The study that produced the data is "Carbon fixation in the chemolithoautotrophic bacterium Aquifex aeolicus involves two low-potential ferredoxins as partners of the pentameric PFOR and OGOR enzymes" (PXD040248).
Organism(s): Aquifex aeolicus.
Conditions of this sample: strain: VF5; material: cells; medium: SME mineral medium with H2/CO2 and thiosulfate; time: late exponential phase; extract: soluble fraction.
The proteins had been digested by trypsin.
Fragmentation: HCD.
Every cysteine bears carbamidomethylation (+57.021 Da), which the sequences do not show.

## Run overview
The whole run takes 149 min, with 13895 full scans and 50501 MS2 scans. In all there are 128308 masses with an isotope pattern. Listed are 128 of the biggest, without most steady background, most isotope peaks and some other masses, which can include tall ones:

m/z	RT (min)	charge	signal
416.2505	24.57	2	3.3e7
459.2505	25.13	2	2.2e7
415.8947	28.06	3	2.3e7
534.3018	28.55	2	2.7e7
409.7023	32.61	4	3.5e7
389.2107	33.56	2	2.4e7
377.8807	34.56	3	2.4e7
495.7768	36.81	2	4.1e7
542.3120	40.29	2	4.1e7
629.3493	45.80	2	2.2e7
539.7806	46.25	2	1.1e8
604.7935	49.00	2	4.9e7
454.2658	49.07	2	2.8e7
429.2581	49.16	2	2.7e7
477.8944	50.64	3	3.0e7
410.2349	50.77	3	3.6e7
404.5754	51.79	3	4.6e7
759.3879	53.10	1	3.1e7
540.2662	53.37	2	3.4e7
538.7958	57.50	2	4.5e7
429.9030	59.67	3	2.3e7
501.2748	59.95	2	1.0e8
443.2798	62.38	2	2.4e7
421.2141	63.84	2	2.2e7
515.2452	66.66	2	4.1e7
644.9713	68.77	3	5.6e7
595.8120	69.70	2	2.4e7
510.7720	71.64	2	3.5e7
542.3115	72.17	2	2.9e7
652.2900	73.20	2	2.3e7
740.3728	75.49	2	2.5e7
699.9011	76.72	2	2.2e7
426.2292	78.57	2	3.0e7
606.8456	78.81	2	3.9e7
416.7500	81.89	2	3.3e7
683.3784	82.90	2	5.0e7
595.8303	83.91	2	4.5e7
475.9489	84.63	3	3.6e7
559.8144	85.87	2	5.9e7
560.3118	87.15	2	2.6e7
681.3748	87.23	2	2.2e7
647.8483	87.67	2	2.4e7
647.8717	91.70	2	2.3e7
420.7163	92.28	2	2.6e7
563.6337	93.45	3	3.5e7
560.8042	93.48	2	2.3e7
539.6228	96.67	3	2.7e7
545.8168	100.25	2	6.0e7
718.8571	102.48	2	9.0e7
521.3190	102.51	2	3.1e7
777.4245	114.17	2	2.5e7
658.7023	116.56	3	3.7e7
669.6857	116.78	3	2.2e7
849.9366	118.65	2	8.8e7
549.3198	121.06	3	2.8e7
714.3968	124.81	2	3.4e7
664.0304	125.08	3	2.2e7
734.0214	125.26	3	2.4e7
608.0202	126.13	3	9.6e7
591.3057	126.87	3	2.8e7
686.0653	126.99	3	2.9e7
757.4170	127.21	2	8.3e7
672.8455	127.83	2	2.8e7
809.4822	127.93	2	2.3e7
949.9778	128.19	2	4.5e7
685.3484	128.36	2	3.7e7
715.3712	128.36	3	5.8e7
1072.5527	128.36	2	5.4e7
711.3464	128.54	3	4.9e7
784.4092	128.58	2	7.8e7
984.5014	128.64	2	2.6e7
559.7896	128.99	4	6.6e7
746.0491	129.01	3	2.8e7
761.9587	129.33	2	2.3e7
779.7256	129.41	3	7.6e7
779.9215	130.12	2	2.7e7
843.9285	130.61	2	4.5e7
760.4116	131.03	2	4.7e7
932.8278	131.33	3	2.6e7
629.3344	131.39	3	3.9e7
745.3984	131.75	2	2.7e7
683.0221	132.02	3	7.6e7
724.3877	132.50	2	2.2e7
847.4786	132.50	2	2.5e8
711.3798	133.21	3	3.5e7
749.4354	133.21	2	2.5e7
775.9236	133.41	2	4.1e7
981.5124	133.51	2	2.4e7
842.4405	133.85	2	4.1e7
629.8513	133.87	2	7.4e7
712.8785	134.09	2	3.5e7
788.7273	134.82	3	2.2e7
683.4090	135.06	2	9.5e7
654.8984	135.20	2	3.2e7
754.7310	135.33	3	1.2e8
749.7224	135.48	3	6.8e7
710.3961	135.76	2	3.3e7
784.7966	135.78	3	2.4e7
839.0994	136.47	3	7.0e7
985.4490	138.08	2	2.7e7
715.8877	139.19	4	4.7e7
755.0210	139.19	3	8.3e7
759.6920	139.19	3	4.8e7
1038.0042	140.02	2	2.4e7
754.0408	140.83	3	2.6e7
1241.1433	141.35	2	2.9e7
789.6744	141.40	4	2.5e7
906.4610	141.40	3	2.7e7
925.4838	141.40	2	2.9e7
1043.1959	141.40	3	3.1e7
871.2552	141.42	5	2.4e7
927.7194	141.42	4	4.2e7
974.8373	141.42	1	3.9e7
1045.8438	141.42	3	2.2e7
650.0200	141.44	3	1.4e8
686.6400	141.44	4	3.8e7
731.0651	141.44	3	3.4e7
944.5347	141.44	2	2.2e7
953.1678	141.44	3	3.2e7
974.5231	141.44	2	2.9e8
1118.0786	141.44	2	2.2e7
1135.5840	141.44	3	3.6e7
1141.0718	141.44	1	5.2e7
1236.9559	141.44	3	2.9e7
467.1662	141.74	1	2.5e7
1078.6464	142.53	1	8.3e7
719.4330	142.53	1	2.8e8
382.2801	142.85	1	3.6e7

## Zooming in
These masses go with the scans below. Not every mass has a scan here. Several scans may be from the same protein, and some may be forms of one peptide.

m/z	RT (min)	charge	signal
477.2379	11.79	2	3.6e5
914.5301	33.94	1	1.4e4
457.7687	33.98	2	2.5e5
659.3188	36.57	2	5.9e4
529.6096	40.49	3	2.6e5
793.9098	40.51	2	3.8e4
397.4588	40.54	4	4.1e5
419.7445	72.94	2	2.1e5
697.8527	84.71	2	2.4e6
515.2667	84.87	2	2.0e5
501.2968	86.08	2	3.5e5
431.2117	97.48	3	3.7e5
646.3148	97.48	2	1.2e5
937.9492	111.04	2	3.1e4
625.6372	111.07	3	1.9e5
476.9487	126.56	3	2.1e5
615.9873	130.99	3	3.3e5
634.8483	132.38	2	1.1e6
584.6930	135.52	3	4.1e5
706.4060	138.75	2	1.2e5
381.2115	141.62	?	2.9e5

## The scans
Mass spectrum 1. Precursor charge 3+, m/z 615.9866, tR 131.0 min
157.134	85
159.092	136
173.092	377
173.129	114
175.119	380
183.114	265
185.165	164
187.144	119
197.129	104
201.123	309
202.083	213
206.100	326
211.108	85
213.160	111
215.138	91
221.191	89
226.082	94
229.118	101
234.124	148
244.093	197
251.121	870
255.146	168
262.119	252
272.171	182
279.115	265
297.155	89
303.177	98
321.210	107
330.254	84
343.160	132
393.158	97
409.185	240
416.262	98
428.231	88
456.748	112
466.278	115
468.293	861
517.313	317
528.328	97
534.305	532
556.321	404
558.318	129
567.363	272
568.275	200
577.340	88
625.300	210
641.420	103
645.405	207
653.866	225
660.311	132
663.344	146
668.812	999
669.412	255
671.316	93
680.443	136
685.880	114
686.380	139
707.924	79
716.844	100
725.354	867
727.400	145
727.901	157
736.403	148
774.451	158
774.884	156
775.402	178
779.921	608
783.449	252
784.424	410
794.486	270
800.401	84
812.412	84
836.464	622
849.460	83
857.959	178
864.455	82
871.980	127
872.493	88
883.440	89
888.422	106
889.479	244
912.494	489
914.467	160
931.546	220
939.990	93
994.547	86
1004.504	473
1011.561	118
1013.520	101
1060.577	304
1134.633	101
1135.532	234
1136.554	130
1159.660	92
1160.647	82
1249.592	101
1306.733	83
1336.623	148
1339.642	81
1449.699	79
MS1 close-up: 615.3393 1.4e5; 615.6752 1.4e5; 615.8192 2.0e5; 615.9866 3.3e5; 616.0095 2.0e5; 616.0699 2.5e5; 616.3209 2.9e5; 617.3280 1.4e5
Peptide candidates: {"MFNFFVEHNIVPVPR": "99%"}
Fragment matches:
- y_1, 175.119
- a_2, 251.121
- y_2-NH3, 255.146
- y_2, 272.171
- b_2, 279.115
- b_3, 393.158
- int FNF, 409.185
- y_8(2+), 466.278
- y_4, 468.293
- y_5, 567.363
- y_11(2+), 653.866
- y_6, 680.443
- y_12(2+), 727.400
- y_12(2+) M+1, 727.901
- y_13(2+), 784.424
- y_7, 794.486
- y_14(2+), 857.959
- y_8, 931.546
- y_9, 1060.577
- y_10, 1159.660
- y_11, 1306.733
Another precursor seems to contribute: KIAGWINEVLSNMDDEKTIQR (4+), giving y_2 303.177, y_3 416.262, b_5 556.321, y_5 645.405, b_6 669.412, y_6 774.451, b_7 783.449, y_7 889.479, b_8 912.494, y_8 1004.504, b_9 1011.561, y_9 1135.532, y_11 1336.623, y_12 1449.699

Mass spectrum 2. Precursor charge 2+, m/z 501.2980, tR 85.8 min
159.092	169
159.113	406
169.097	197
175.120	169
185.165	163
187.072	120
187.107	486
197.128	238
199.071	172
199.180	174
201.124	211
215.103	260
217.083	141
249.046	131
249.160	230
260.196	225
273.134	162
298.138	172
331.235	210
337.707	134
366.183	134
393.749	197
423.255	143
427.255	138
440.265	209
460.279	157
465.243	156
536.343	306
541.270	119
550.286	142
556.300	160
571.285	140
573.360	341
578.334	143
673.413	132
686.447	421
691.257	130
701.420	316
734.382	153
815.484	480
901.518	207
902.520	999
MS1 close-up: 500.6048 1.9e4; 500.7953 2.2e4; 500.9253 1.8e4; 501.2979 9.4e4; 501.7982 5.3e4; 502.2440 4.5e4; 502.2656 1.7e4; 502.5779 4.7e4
Peptide candidates: {"VSEILEAIK": "99%"}
Fragment matches:
- a_2, 159.113
- b_2-H2O, 169.097
- b_2, 187.107
- int SE-H2O, 199.071
- int SE, 217.083
- y_2, 260.196
- b_3-H2O, 298.138
- y_3, 331.235
- int ILEA, 427.255
- y_4, 460.279
- y_5, 573.360
- y_6, 686.447
- y_7, 815.484
- y_8, 902.520

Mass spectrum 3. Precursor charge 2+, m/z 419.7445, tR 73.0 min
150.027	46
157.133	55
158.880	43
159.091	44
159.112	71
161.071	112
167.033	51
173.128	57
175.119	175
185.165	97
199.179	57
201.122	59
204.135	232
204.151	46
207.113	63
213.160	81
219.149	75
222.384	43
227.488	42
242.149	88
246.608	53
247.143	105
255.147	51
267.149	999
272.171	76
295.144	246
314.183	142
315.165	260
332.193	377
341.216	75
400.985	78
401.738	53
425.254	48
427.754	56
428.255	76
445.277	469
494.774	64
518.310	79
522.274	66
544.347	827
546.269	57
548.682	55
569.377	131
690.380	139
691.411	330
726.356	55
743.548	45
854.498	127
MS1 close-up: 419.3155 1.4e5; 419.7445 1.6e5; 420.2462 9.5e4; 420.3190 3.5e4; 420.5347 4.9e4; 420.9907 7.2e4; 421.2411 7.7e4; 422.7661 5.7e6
Peptide candidates: {"FFVIQGK": "99%"}
Fragment matches:
- int VI-CO, 185.165
- y_2, 204.135
- int VI, 213.160
- int FV-CO, 219.149
- int IQ, 242.149
- int FV, 247.143
- a_2, 267.149
- b_2, 295.144
- y_3-H2O, 314.183
- y_3-NH3, 315.165
- y_3, 332.193
- int VIQ, 341.216
- y_4-NH3, 428.255
- y_4, 445.277
- y_5, 544.347
- y_6, 691.411

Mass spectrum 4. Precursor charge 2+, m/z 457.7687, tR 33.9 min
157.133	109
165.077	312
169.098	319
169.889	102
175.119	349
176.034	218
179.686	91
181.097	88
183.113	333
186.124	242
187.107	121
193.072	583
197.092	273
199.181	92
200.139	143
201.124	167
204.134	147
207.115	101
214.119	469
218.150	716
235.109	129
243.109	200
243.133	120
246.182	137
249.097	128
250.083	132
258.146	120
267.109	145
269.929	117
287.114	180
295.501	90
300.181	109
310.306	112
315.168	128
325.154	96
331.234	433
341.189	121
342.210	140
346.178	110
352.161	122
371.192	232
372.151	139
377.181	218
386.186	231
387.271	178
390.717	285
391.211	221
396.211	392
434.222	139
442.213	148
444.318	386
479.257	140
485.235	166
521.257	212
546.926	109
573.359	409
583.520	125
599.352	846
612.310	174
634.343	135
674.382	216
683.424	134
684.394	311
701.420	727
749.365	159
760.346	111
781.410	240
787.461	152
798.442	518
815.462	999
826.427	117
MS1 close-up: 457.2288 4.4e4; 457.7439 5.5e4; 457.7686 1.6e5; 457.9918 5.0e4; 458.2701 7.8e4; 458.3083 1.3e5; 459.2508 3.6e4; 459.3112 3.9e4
Peptide candidates: {"VNQELIAK": "99%"}
Fragment matches:
- a_2, 186.124
- b_2-NH3, 197.092
- y_2-H2O, 200.139
- y_2-NH3, 201.124
- b_2, 214.119
- y_2, 218.150
- b_3-NH3, 325.154
- y_3, 331.234
- y_6-H2O(2+), 342.210
- int QEL, 371.192
- int NQE, 372.151
- y_4, 444.318
- int NQEL, 485.235
- y_5, 573.359
- y_6-NH3, 684.394
- y_6, 701.420
- y_7-NH3, 798.442
- y_7, 815.462

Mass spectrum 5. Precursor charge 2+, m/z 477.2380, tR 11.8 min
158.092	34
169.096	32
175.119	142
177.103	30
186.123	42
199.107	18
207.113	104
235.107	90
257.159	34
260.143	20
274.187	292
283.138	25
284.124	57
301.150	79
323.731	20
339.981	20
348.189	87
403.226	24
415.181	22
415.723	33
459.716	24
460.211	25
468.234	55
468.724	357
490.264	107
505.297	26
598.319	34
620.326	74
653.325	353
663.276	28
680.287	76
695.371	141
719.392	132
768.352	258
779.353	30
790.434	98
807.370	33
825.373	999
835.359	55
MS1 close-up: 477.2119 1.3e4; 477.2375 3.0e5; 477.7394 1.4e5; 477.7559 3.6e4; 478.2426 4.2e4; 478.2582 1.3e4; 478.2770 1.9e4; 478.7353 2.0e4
Peptide candidates: {"KGDYSEVR": "99%"}
Fragment matches:
- y_1-NH3, 158.092
- b_2-NH3, 169.096
- y_1, 175.119
- b_2, 186.123
- y_2-NH3, 257.159
- y_2, 274.187
- b_3-H2O, 283.138
- b_3-NH3, 284.124
- b_3, 301.150
- y_3, 403.226
- prec-H2O(2+), 468.234
- prec-NH3(2+), 468.724
- y_4, 490.264
- y_5, 653.325
- b_6, 680.287
- y_6, 768.352
- b_7, 779.353
- y_7, 825.373
Another precursor seems to contribute: YAVDETKK (2+), giving b_2 235.107, y_4 505.297, y_5 620.326, y_6 719.392, y_7 790.434

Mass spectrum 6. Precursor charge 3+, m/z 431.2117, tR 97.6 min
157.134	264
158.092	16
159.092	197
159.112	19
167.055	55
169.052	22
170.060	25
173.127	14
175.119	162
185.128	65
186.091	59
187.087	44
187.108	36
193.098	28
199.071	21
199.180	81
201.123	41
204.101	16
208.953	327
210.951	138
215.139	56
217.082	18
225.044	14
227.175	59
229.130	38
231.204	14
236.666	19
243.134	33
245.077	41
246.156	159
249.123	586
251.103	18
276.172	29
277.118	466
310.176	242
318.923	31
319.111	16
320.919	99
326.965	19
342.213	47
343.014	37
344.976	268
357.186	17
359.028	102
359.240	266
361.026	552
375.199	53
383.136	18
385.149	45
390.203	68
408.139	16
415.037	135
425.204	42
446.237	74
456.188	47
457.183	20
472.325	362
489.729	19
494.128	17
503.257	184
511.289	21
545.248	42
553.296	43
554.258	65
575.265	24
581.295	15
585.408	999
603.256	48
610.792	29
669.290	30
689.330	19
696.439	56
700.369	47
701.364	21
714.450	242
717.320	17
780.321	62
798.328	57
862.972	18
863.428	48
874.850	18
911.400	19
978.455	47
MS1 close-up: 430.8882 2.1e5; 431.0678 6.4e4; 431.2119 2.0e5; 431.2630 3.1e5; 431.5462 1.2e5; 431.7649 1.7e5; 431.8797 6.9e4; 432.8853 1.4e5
Peptide candidates: {"ALEDYFKDYK": "90%"}
Fragment matches:
- a_2, 157.134
- b_2, 185.128
- y_3-H2O(2+), 204.101
- y_2, 310.176
- y_3, 425.204
- y_7(2+), 489.729
- y_8-H2O(2+), 545.248
- y_4, 553.296
- y_8(2+), 554.258
- y_9(2+), 610.792
- y_5, 700.369
- y_6, 863.428
- y_7, 978.455
Another precursor seems to contribute: FELIIAR (2+), giving y_1 175.119, y_2 246.156, b_2 277.118, y_3 359.240, b_3 390.203, y_4 472.325, y_5 585.408, y_6 714.450

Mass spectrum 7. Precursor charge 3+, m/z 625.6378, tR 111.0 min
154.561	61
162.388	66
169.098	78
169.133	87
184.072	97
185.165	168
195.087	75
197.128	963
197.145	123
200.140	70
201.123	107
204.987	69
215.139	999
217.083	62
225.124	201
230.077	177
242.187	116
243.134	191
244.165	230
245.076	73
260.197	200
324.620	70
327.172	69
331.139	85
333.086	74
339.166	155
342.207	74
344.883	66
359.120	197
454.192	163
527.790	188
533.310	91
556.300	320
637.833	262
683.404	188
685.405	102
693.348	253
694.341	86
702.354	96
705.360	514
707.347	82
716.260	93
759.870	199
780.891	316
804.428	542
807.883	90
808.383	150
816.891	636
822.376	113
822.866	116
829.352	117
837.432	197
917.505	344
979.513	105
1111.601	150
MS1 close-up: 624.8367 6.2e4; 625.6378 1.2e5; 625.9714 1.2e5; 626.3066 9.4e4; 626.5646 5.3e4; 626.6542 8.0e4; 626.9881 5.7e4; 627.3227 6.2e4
Peptide candidates: {"EINDEYGHLVGDCILK": "99%"}
Fragment matches:
- int GH, 195.087
- a_2, 215.139
- int DE-CO, 217.083
- b_2-H2O, 225.124
- int ND, 230.077
- y_2-H2O, 242.187
- b_2, 243.134
- int DE, 245.076
- y_2, 260.197
- int GDC, 333.086
- b_3-H2O, 339.166
- int NDE, 359.120
- b_4-H2O, 454.192
- y_9(2+), 527.790
- y_4, 533.310
- y_10(2+), 556.300
- y_11(2+), 637.833
- y_12-H2O(2+), 693.348
- y_12(2+), 702.354
- y_6, 705.360
- y_13(2+), 759.870
- y_7, 804.428
- y_14-H2O(2+), 807.883
- y_14-NH3(2+), 808.383
- y_14(2+), 816.891
- y_8, 917.505
- y_10, 1111.601

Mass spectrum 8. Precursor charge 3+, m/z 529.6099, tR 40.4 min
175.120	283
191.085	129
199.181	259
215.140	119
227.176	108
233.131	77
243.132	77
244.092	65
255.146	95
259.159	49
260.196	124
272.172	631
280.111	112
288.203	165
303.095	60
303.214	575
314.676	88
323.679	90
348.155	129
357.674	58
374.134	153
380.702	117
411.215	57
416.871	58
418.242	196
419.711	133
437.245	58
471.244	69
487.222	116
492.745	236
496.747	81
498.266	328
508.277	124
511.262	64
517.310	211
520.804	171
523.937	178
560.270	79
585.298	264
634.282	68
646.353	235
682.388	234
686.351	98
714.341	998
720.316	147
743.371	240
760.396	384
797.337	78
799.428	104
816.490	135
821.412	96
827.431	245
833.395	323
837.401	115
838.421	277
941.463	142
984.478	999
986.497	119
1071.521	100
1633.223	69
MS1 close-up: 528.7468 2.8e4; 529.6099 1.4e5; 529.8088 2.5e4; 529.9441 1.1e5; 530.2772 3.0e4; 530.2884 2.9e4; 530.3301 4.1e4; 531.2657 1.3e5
Peptide candidates: {"IREGEELNEVDKR": "99%"}
Fragment matches:
- y_1, 175.120
- int NE, 244.092
- y_4(2+), 259.159
- y_2, 303.214
- y_5-H2O(2+), 314.676
- y_5(2+), 323.679
- b_6(2+), 357.674
- y_6(2+), 380.702
- y_3, 418.242
- y_7(2+), 437.245
- b_8(2+), 471.244
- y_4, 517.310
- prec-NH3(3+), 523.937
- b_5, 585.298
- y_5, 646.353
- a_6, 686.351
- b_6, 714.341
- y_6-NH3, 743.371
- y_6, 760.396
- a_7, 799.428
- b_7, 827.431
- b_8, 941.463

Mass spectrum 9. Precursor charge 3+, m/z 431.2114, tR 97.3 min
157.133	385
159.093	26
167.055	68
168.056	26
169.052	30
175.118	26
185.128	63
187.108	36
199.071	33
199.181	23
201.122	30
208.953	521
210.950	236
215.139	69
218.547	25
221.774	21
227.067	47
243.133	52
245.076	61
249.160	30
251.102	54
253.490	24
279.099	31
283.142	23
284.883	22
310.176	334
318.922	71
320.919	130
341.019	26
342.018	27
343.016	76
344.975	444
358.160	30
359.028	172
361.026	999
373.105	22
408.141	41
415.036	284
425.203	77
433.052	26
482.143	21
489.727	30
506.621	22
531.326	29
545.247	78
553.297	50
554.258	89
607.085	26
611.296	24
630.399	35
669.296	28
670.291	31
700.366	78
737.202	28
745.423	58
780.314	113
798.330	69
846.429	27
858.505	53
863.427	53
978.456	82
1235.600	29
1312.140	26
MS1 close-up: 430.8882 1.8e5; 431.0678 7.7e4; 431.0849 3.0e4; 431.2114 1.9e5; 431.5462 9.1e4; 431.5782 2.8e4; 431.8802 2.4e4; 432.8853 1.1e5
The same precursor as scan 6 and at about the same time. Shared peaks include scan 6's y_2, y_3, y_4, y_5, y_6, y_7, y_7(2+) and y_8(2+).
Peptide candidates: {"ALEDYFKDYK": "99%"}
Fragment matches:
- a_2, 157.133
- b_2, 185.128
- y_2, 310.176
- int LED, 358.160
- int EDY, 408.141
- y_3, 425.203
- y_7(2+), 489.727
- y_8-H2O(2+), 545.247
- y_4, 553.297
- y_8(2+), 554.258
- y_5, 700.366
- y_6, 863.427
- y_7, 978.456

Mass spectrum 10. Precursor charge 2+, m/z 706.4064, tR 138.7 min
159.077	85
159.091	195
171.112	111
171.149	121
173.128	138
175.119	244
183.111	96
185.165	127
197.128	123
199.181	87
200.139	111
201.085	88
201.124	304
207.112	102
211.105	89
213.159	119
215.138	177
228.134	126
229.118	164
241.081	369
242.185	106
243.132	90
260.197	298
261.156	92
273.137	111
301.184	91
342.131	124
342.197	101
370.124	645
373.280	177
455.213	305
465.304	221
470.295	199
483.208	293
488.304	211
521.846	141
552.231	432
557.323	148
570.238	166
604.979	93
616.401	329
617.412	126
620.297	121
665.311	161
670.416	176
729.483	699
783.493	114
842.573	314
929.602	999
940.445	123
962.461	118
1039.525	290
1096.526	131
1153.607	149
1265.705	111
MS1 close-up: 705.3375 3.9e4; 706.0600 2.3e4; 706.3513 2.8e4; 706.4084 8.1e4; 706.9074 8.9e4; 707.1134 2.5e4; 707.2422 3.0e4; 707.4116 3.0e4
Peptide candidates: {"(pyro)-QEEISILKDILK": "99%"}
Fragment matches:
- int IS-CO, 173.128
- int IS-H2O, 183.111
- int IS, 201.124
- int EI-CO, 215.138
- int DI, 229.118
- b_2, 241.081
- y_2-H2O, 242.185
- int EI, 243.132
- y_2, 260.197
- a_3, 342.131
- b_3, 370.124
- y_3, 373.280
- a_4, 455.213
- y_8(2+), 465.304
- y_4-H2O, 470.295
- b_4, 483.208
- y_4, 488.304
- y_9(2+), 521.846
- b_5-H2O, 552.231
- b_5, 570.238
- y_5, 616.401
- b_6-H2O, 665.311
- y_6, 729.483
- y_7, 842.573
- y_8, 929.602
- b_9, 1039.525
- b_11, 1265.705

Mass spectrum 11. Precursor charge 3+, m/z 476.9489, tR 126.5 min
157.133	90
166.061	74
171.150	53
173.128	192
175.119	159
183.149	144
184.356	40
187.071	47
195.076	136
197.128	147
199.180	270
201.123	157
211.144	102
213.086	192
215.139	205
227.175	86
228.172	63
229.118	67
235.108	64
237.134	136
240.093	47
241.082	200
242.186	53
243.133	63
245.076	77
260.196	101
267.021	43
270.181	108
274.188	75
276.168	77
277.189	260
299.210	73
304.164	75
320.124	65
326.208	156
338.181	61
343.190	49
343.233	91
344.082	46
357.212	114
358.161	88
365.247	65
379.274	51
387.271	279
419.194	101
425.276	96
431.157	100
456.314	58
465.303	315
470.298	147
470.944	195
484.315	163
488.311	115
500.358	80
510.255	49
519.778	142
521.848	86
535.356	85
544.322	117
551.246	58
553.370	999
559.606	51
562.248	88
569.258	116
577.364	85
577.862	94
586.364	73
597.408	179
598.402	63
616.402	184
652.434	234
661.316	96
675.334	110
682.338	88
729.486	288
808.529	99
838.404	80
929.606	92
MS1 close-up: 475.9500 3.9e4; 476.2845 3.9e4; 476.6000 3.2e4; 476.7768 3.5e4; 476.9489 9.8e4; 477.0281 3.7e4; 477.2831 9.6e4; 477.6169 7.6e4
Against scan 10, the neutral mass is about 17.03 Da heavier. Recurring here: that scan's y_2, y_4, y_5, y_6, y_8, y_8(2+) and y_9(2+).
Peptide candidates: {"QEEISILKDILK": "99%"}
Fragment matches:
- b_2-H2O, 240.093
- b_2-NH3, 241.082
- y_2-H2O, 242.186
- y_2, 260.196
- int LKD, 357.212
- y_6(2+), 365.247
- y_8(2+), 465.303
- y_4-H2O, 470.298
- prec-H2O(3+), 470.944
- y_4, 488.311
- b_9-H2O(2+), 519.778
- y_9(2+), 521.848
- b_5-H2O, 569.258
- y_10-H2O(2+), 577.364
- y_10-NH3(2+), 577.862
- y_10(2+), 586.364
- y_5-H2O, 598.402
- y_5, 616.402
- b_6-H2O, 682.338
- y_6, 729.486
- y_8, 929.606
Another precursor seems to contribute: VHTEEEIKEVLPLLVR (4+), giving y_1 175.119, b_2 237.134, y_2 274.188, b_3 338.181, y_3 387.271, y_4 500.358, y_5 597.408

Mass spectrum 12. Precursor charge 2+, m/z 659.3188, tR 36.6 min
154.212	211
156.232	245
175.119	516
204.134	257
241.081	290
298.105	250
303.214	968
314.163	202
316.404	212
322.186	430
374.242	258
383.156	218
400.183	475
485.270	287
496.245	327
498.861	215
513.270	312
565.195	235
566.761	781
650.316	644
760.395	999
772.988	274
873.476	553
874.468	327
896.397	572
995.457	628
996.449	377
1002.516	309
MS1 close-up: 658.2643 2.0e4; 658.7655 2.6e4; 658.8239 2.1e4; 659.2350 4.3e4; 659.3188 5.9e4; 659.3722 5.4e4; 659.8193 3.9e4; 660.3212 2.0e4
Relative to scan 8, this peptide measures about 269.18 Da lighter. The peaks in common include scan 8's y_1, y_2 and y_6.
Peptide candidates: {"EGEELNEVDKR": "99%"}
Fragment matches:
- y_1, 175.119
- b_3-H2O, 298.105
- y_2, 303.214
- prec-H2O(2+), 650.316
- y_6, 760.395
- y_7, 873.476
- y_8, 1002.516

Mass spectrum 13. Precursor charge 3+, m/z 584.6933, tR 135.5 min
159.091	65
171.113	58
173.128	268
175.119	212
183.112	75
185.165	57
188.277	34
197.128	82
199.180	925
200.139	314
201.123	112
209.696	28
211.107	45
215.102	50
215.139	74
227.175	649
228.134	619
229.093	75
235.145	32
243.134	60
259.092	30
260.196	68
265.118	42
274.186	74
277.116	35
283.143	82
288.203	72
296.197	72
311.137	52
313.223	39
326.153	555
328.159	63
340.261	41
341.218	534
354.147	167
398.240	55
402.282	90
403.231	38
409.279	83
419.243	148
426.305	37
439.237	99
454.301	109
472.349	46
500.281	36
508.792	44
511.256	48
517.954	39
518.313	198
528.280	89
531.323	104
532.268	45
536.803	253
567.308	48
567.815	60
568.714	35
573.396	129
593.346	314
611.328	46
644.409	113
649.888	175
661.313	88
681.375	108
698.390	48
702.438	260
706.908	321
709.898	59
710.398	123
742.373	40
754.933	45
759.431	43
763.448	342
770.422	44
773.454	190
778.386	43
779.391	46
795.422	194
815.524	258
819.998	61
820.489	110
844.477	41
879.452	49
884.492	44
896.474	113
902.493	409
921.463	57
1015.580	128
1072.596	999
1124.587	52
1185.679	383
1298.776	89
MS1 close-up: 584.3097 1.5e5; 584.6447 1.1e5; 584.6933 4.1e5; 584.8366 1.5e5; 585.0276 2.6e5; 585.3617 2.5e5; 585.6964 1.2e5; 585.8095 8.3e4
Peptide candidates: {"ILINLLGLEELEKVR": "99%"}
Fragment matches:
- int LG, 171.113
- y_1, 175.119
- a_2, 199.180
- int IN-CO, 200.139
- int LE-CO, 215.139
- b_2, 227.175
- int IN, 228.134
- int LE, 243.134
- int EE, 259.092
- y_2, 274.186
- b_3, 340.261
- int LIN, 341.218
- int NLLG, 398.240
- y_3, 402.282
- a_4, 426.305
- b_4, 454.301
- y_4, 531.323
- y_9(2+), 536.803
- y_10(2+), 593.346
- y_5, 644.409
- y_11(2+), 649.888
- y_12-NH3(2+), 698.390
- y_12(2+), 706.908
- y_13-NH3(2+), 754.933
- y_13(2+), 763.448
- y_6, 773.454
- y_14(2+), 819.998
- y_7-H2O, 884.492
- y_7, 902.493
- y_8, 1015.580
- y_9, 1072.596
- y_10, 1185.679
- y_11, 1298.776

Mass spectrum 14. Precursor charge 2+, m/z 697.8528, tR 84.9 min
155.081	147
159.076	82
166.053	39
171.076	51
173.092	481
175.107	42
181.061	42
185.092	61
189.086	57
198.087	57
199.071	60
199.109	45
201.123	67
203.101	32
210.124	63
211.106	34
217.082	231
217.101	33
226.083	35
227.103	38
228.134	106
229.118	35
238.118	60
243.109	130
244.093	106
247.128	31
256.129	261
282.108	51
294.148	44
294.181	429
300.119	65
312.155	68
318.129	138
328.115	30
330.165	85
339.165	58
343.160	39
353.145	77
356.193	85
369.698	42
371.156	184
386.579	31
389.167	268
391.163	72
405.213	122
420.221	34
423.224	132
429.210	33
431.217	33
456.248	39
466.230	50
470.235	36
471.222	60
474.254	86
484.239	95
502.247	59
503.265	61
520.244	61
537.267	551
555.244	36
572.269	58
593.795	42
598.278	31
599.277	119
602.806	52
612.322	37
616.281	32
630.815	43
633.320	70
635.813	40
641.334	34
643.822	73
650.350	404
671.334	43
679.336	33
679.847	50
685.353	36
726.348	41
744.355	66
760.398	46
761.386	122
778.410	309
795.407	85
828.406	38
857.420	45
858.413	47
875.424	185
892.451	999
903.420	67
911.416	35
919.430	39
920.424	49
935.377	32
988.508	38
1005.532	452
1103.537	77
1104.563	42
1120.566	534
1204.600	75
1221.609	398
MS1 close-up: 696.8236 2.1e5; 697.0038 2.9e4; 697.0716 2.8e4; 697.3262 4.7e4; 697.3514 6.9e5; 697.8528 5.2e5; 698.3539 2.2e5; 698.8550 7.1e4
Peptide candidates: none found
Part of the spectrum fits: ATTDLNQINEFK (2+), giving b_2 173.092, y_2 294.181, b_4 389.167, y_3 423.224, b_5 502.247, y_4 537.267, y_5 650.350, b_7 744.355, y_6 778.410, y_7 892.451, y_8 1005.532, y_9 1120.566, y_10 1221.609

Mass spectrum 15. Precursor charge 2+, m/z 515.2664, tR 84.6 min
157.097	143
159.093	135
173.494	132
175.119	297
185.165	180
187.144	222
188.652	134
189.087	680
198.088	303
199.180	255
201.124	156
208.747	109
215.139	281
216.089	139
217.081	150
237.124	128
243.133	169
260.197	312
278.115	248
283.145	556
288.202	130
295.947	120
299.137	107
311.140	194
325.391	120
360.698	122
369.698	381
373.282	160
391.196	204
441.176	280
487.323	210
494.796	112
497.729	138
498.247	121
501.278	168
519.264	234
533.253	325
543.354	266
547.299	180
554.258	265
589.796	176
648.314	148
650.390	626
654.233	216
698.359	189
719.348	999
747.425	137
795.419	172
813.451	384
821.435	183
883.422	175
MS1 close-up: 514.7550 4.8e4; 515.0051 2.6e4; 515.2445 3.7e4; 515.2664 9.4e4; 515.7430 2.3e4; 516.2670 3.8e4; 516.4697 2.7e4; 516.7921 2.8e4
Peptide candidates: {"DTYYNIIK": "99%"}
Fragment matches:
- a_2, 189.087
- b_2, 217.081
- y_2, 260.197
- y_3, 373.282
- int YNI, 391.196
- int YYN, 441.176
- y_4, 487.323
- int YYNI, 554.258
- y_5, 650.390
- y_6, 813.451
- b_7, 883.422

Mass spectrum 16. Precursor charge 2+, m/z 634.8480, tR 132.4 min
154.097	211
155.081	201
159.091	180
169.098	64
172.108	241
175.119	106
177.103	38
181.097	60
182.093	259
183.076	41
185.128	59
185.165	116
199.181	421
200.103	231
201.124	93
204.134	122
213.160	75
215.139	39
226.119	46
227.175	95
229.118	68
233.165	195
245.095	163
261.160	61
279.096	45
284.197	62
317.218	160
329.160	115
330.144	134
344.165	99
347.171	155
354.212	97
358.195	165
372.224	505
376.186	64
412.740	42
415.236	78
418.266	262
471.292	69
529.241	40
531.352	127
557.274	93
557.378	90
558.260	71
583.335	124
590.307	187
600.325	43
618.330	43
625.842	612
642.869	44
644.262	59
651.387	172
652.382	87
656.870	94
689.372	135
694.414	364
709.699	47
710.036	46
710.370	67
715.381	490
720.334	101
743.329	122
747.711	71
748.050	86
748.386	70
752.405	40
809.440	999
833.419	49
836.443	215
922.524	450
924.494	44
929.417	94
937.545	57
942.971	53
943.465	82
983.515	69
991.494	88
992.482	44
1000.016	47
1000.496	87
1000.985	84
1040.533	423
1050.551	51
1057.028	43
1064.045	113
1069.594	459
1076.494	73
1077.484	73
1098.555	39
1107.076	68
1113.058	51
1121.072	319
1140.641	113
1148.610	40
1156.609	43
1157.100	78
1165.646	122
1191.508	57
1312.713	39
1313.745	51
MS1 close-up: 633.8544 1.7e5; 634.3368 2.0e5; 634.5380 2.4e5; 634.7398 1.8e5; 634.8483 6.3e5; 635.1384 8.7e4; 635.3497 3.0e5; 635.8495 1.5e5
Peptide candidates: {"QAFIDYLTGLK": "99%"}
Fragment matches:
- a_2, 172.108
- b_2-H2O, 182.093
- b_2-NH3, 183.076
- b_2, 200.103
- y_3, 317.218
- b_3-H2O, 329.160
- b_3-NH3, 330.144
- b_3, 347.171
- int FID, 376.186
- y_4, 418.266
- y_5, 531.352
- b_5-H2O, 557.274
- b_5-NH3, 558.260
- prec-H2O(2+), 625.842
- y_6, 694.414
- b_6-H2O, 720.334
- y_7, 809.440
- b_7-H2O, 833.419
- y_8, 922.524
- b_9-H2O, 991.494
- b_9-NH3, 992.482
- y_9, 1069.594

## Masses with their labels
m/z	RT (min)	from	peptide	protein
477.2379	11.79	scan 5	KGDYSEVR	rad50
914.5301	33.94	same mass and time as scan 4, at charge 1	VNQELIAK	diguanylate cyclase (O66912)
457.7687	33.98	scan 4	VNQELIAK	diguanylate cyclase (O66912)
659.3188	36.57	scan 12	EGEELNEVDKR	diguanylate cyclase (O66912)
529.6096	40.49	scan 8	IREGEELNEVDKR	diguanylate cyclase (O66912)
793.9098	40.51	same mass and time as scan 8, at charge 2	IREGEELNEVDKR	diguanylate cyclase (O66912)
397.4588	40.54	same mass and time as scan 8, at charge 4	IREGEELNEVDKR	diguanylate cyclase (O66912)
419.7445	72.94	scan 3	FFVIQGK	rad50
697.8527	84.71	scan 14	unknown	-
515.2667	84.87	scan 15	DTYYNIIK	mqnC
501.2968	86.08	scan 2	VSEILEAIK	rad50
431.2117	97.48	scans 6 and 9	ALEDYFKDYK	diguanylate cyclase (O66912)
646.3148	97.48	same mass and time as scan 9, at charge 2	ALEDYFKDYK	diguanylate cyclase (O66912)
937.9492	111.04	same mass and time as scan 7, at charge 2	EINDEYGHLVGDCILK	diguanylate cyclase (O66912)
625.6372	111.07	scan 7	EINDEYGHLVGDCILK	diguanylate cyclase (O66912)
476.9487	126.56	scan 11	QEEISILKDILK	diguanylate cyclase (O66912)
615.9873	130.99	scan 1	MFNFFVEHNIVPVPR	diguanylate cyclase (O66912)
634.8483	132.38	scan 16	QAFIDYLTGLK	diguanylate cyclase (O66912)
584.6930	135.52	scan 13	ILINLLGLEELEKVR	rad50
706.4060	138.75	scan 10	(pyro)-QEEISILKDILK	diguanylate cyclase (O66912)
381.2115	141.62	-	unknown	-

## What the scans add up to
- Scans 1, 4, 6, 7, 8, 9, 10, 11, 12 and 16: 8 peptides of diguanylate cyclase (aq_689, O66912). These scans cover residues 11-23, 32-46, 129-140, 148-155, 176-186, 194-203 and 221-236 of its 336 residues.
- Scans 2, 3, 5 and 13: 4 peptides of Probable DNA double-strand break repair Rad50 ATPase (rad50, O67124). These scans cover residues 27-33, 156-170, 931-939 and 968-975 of its 978 residues.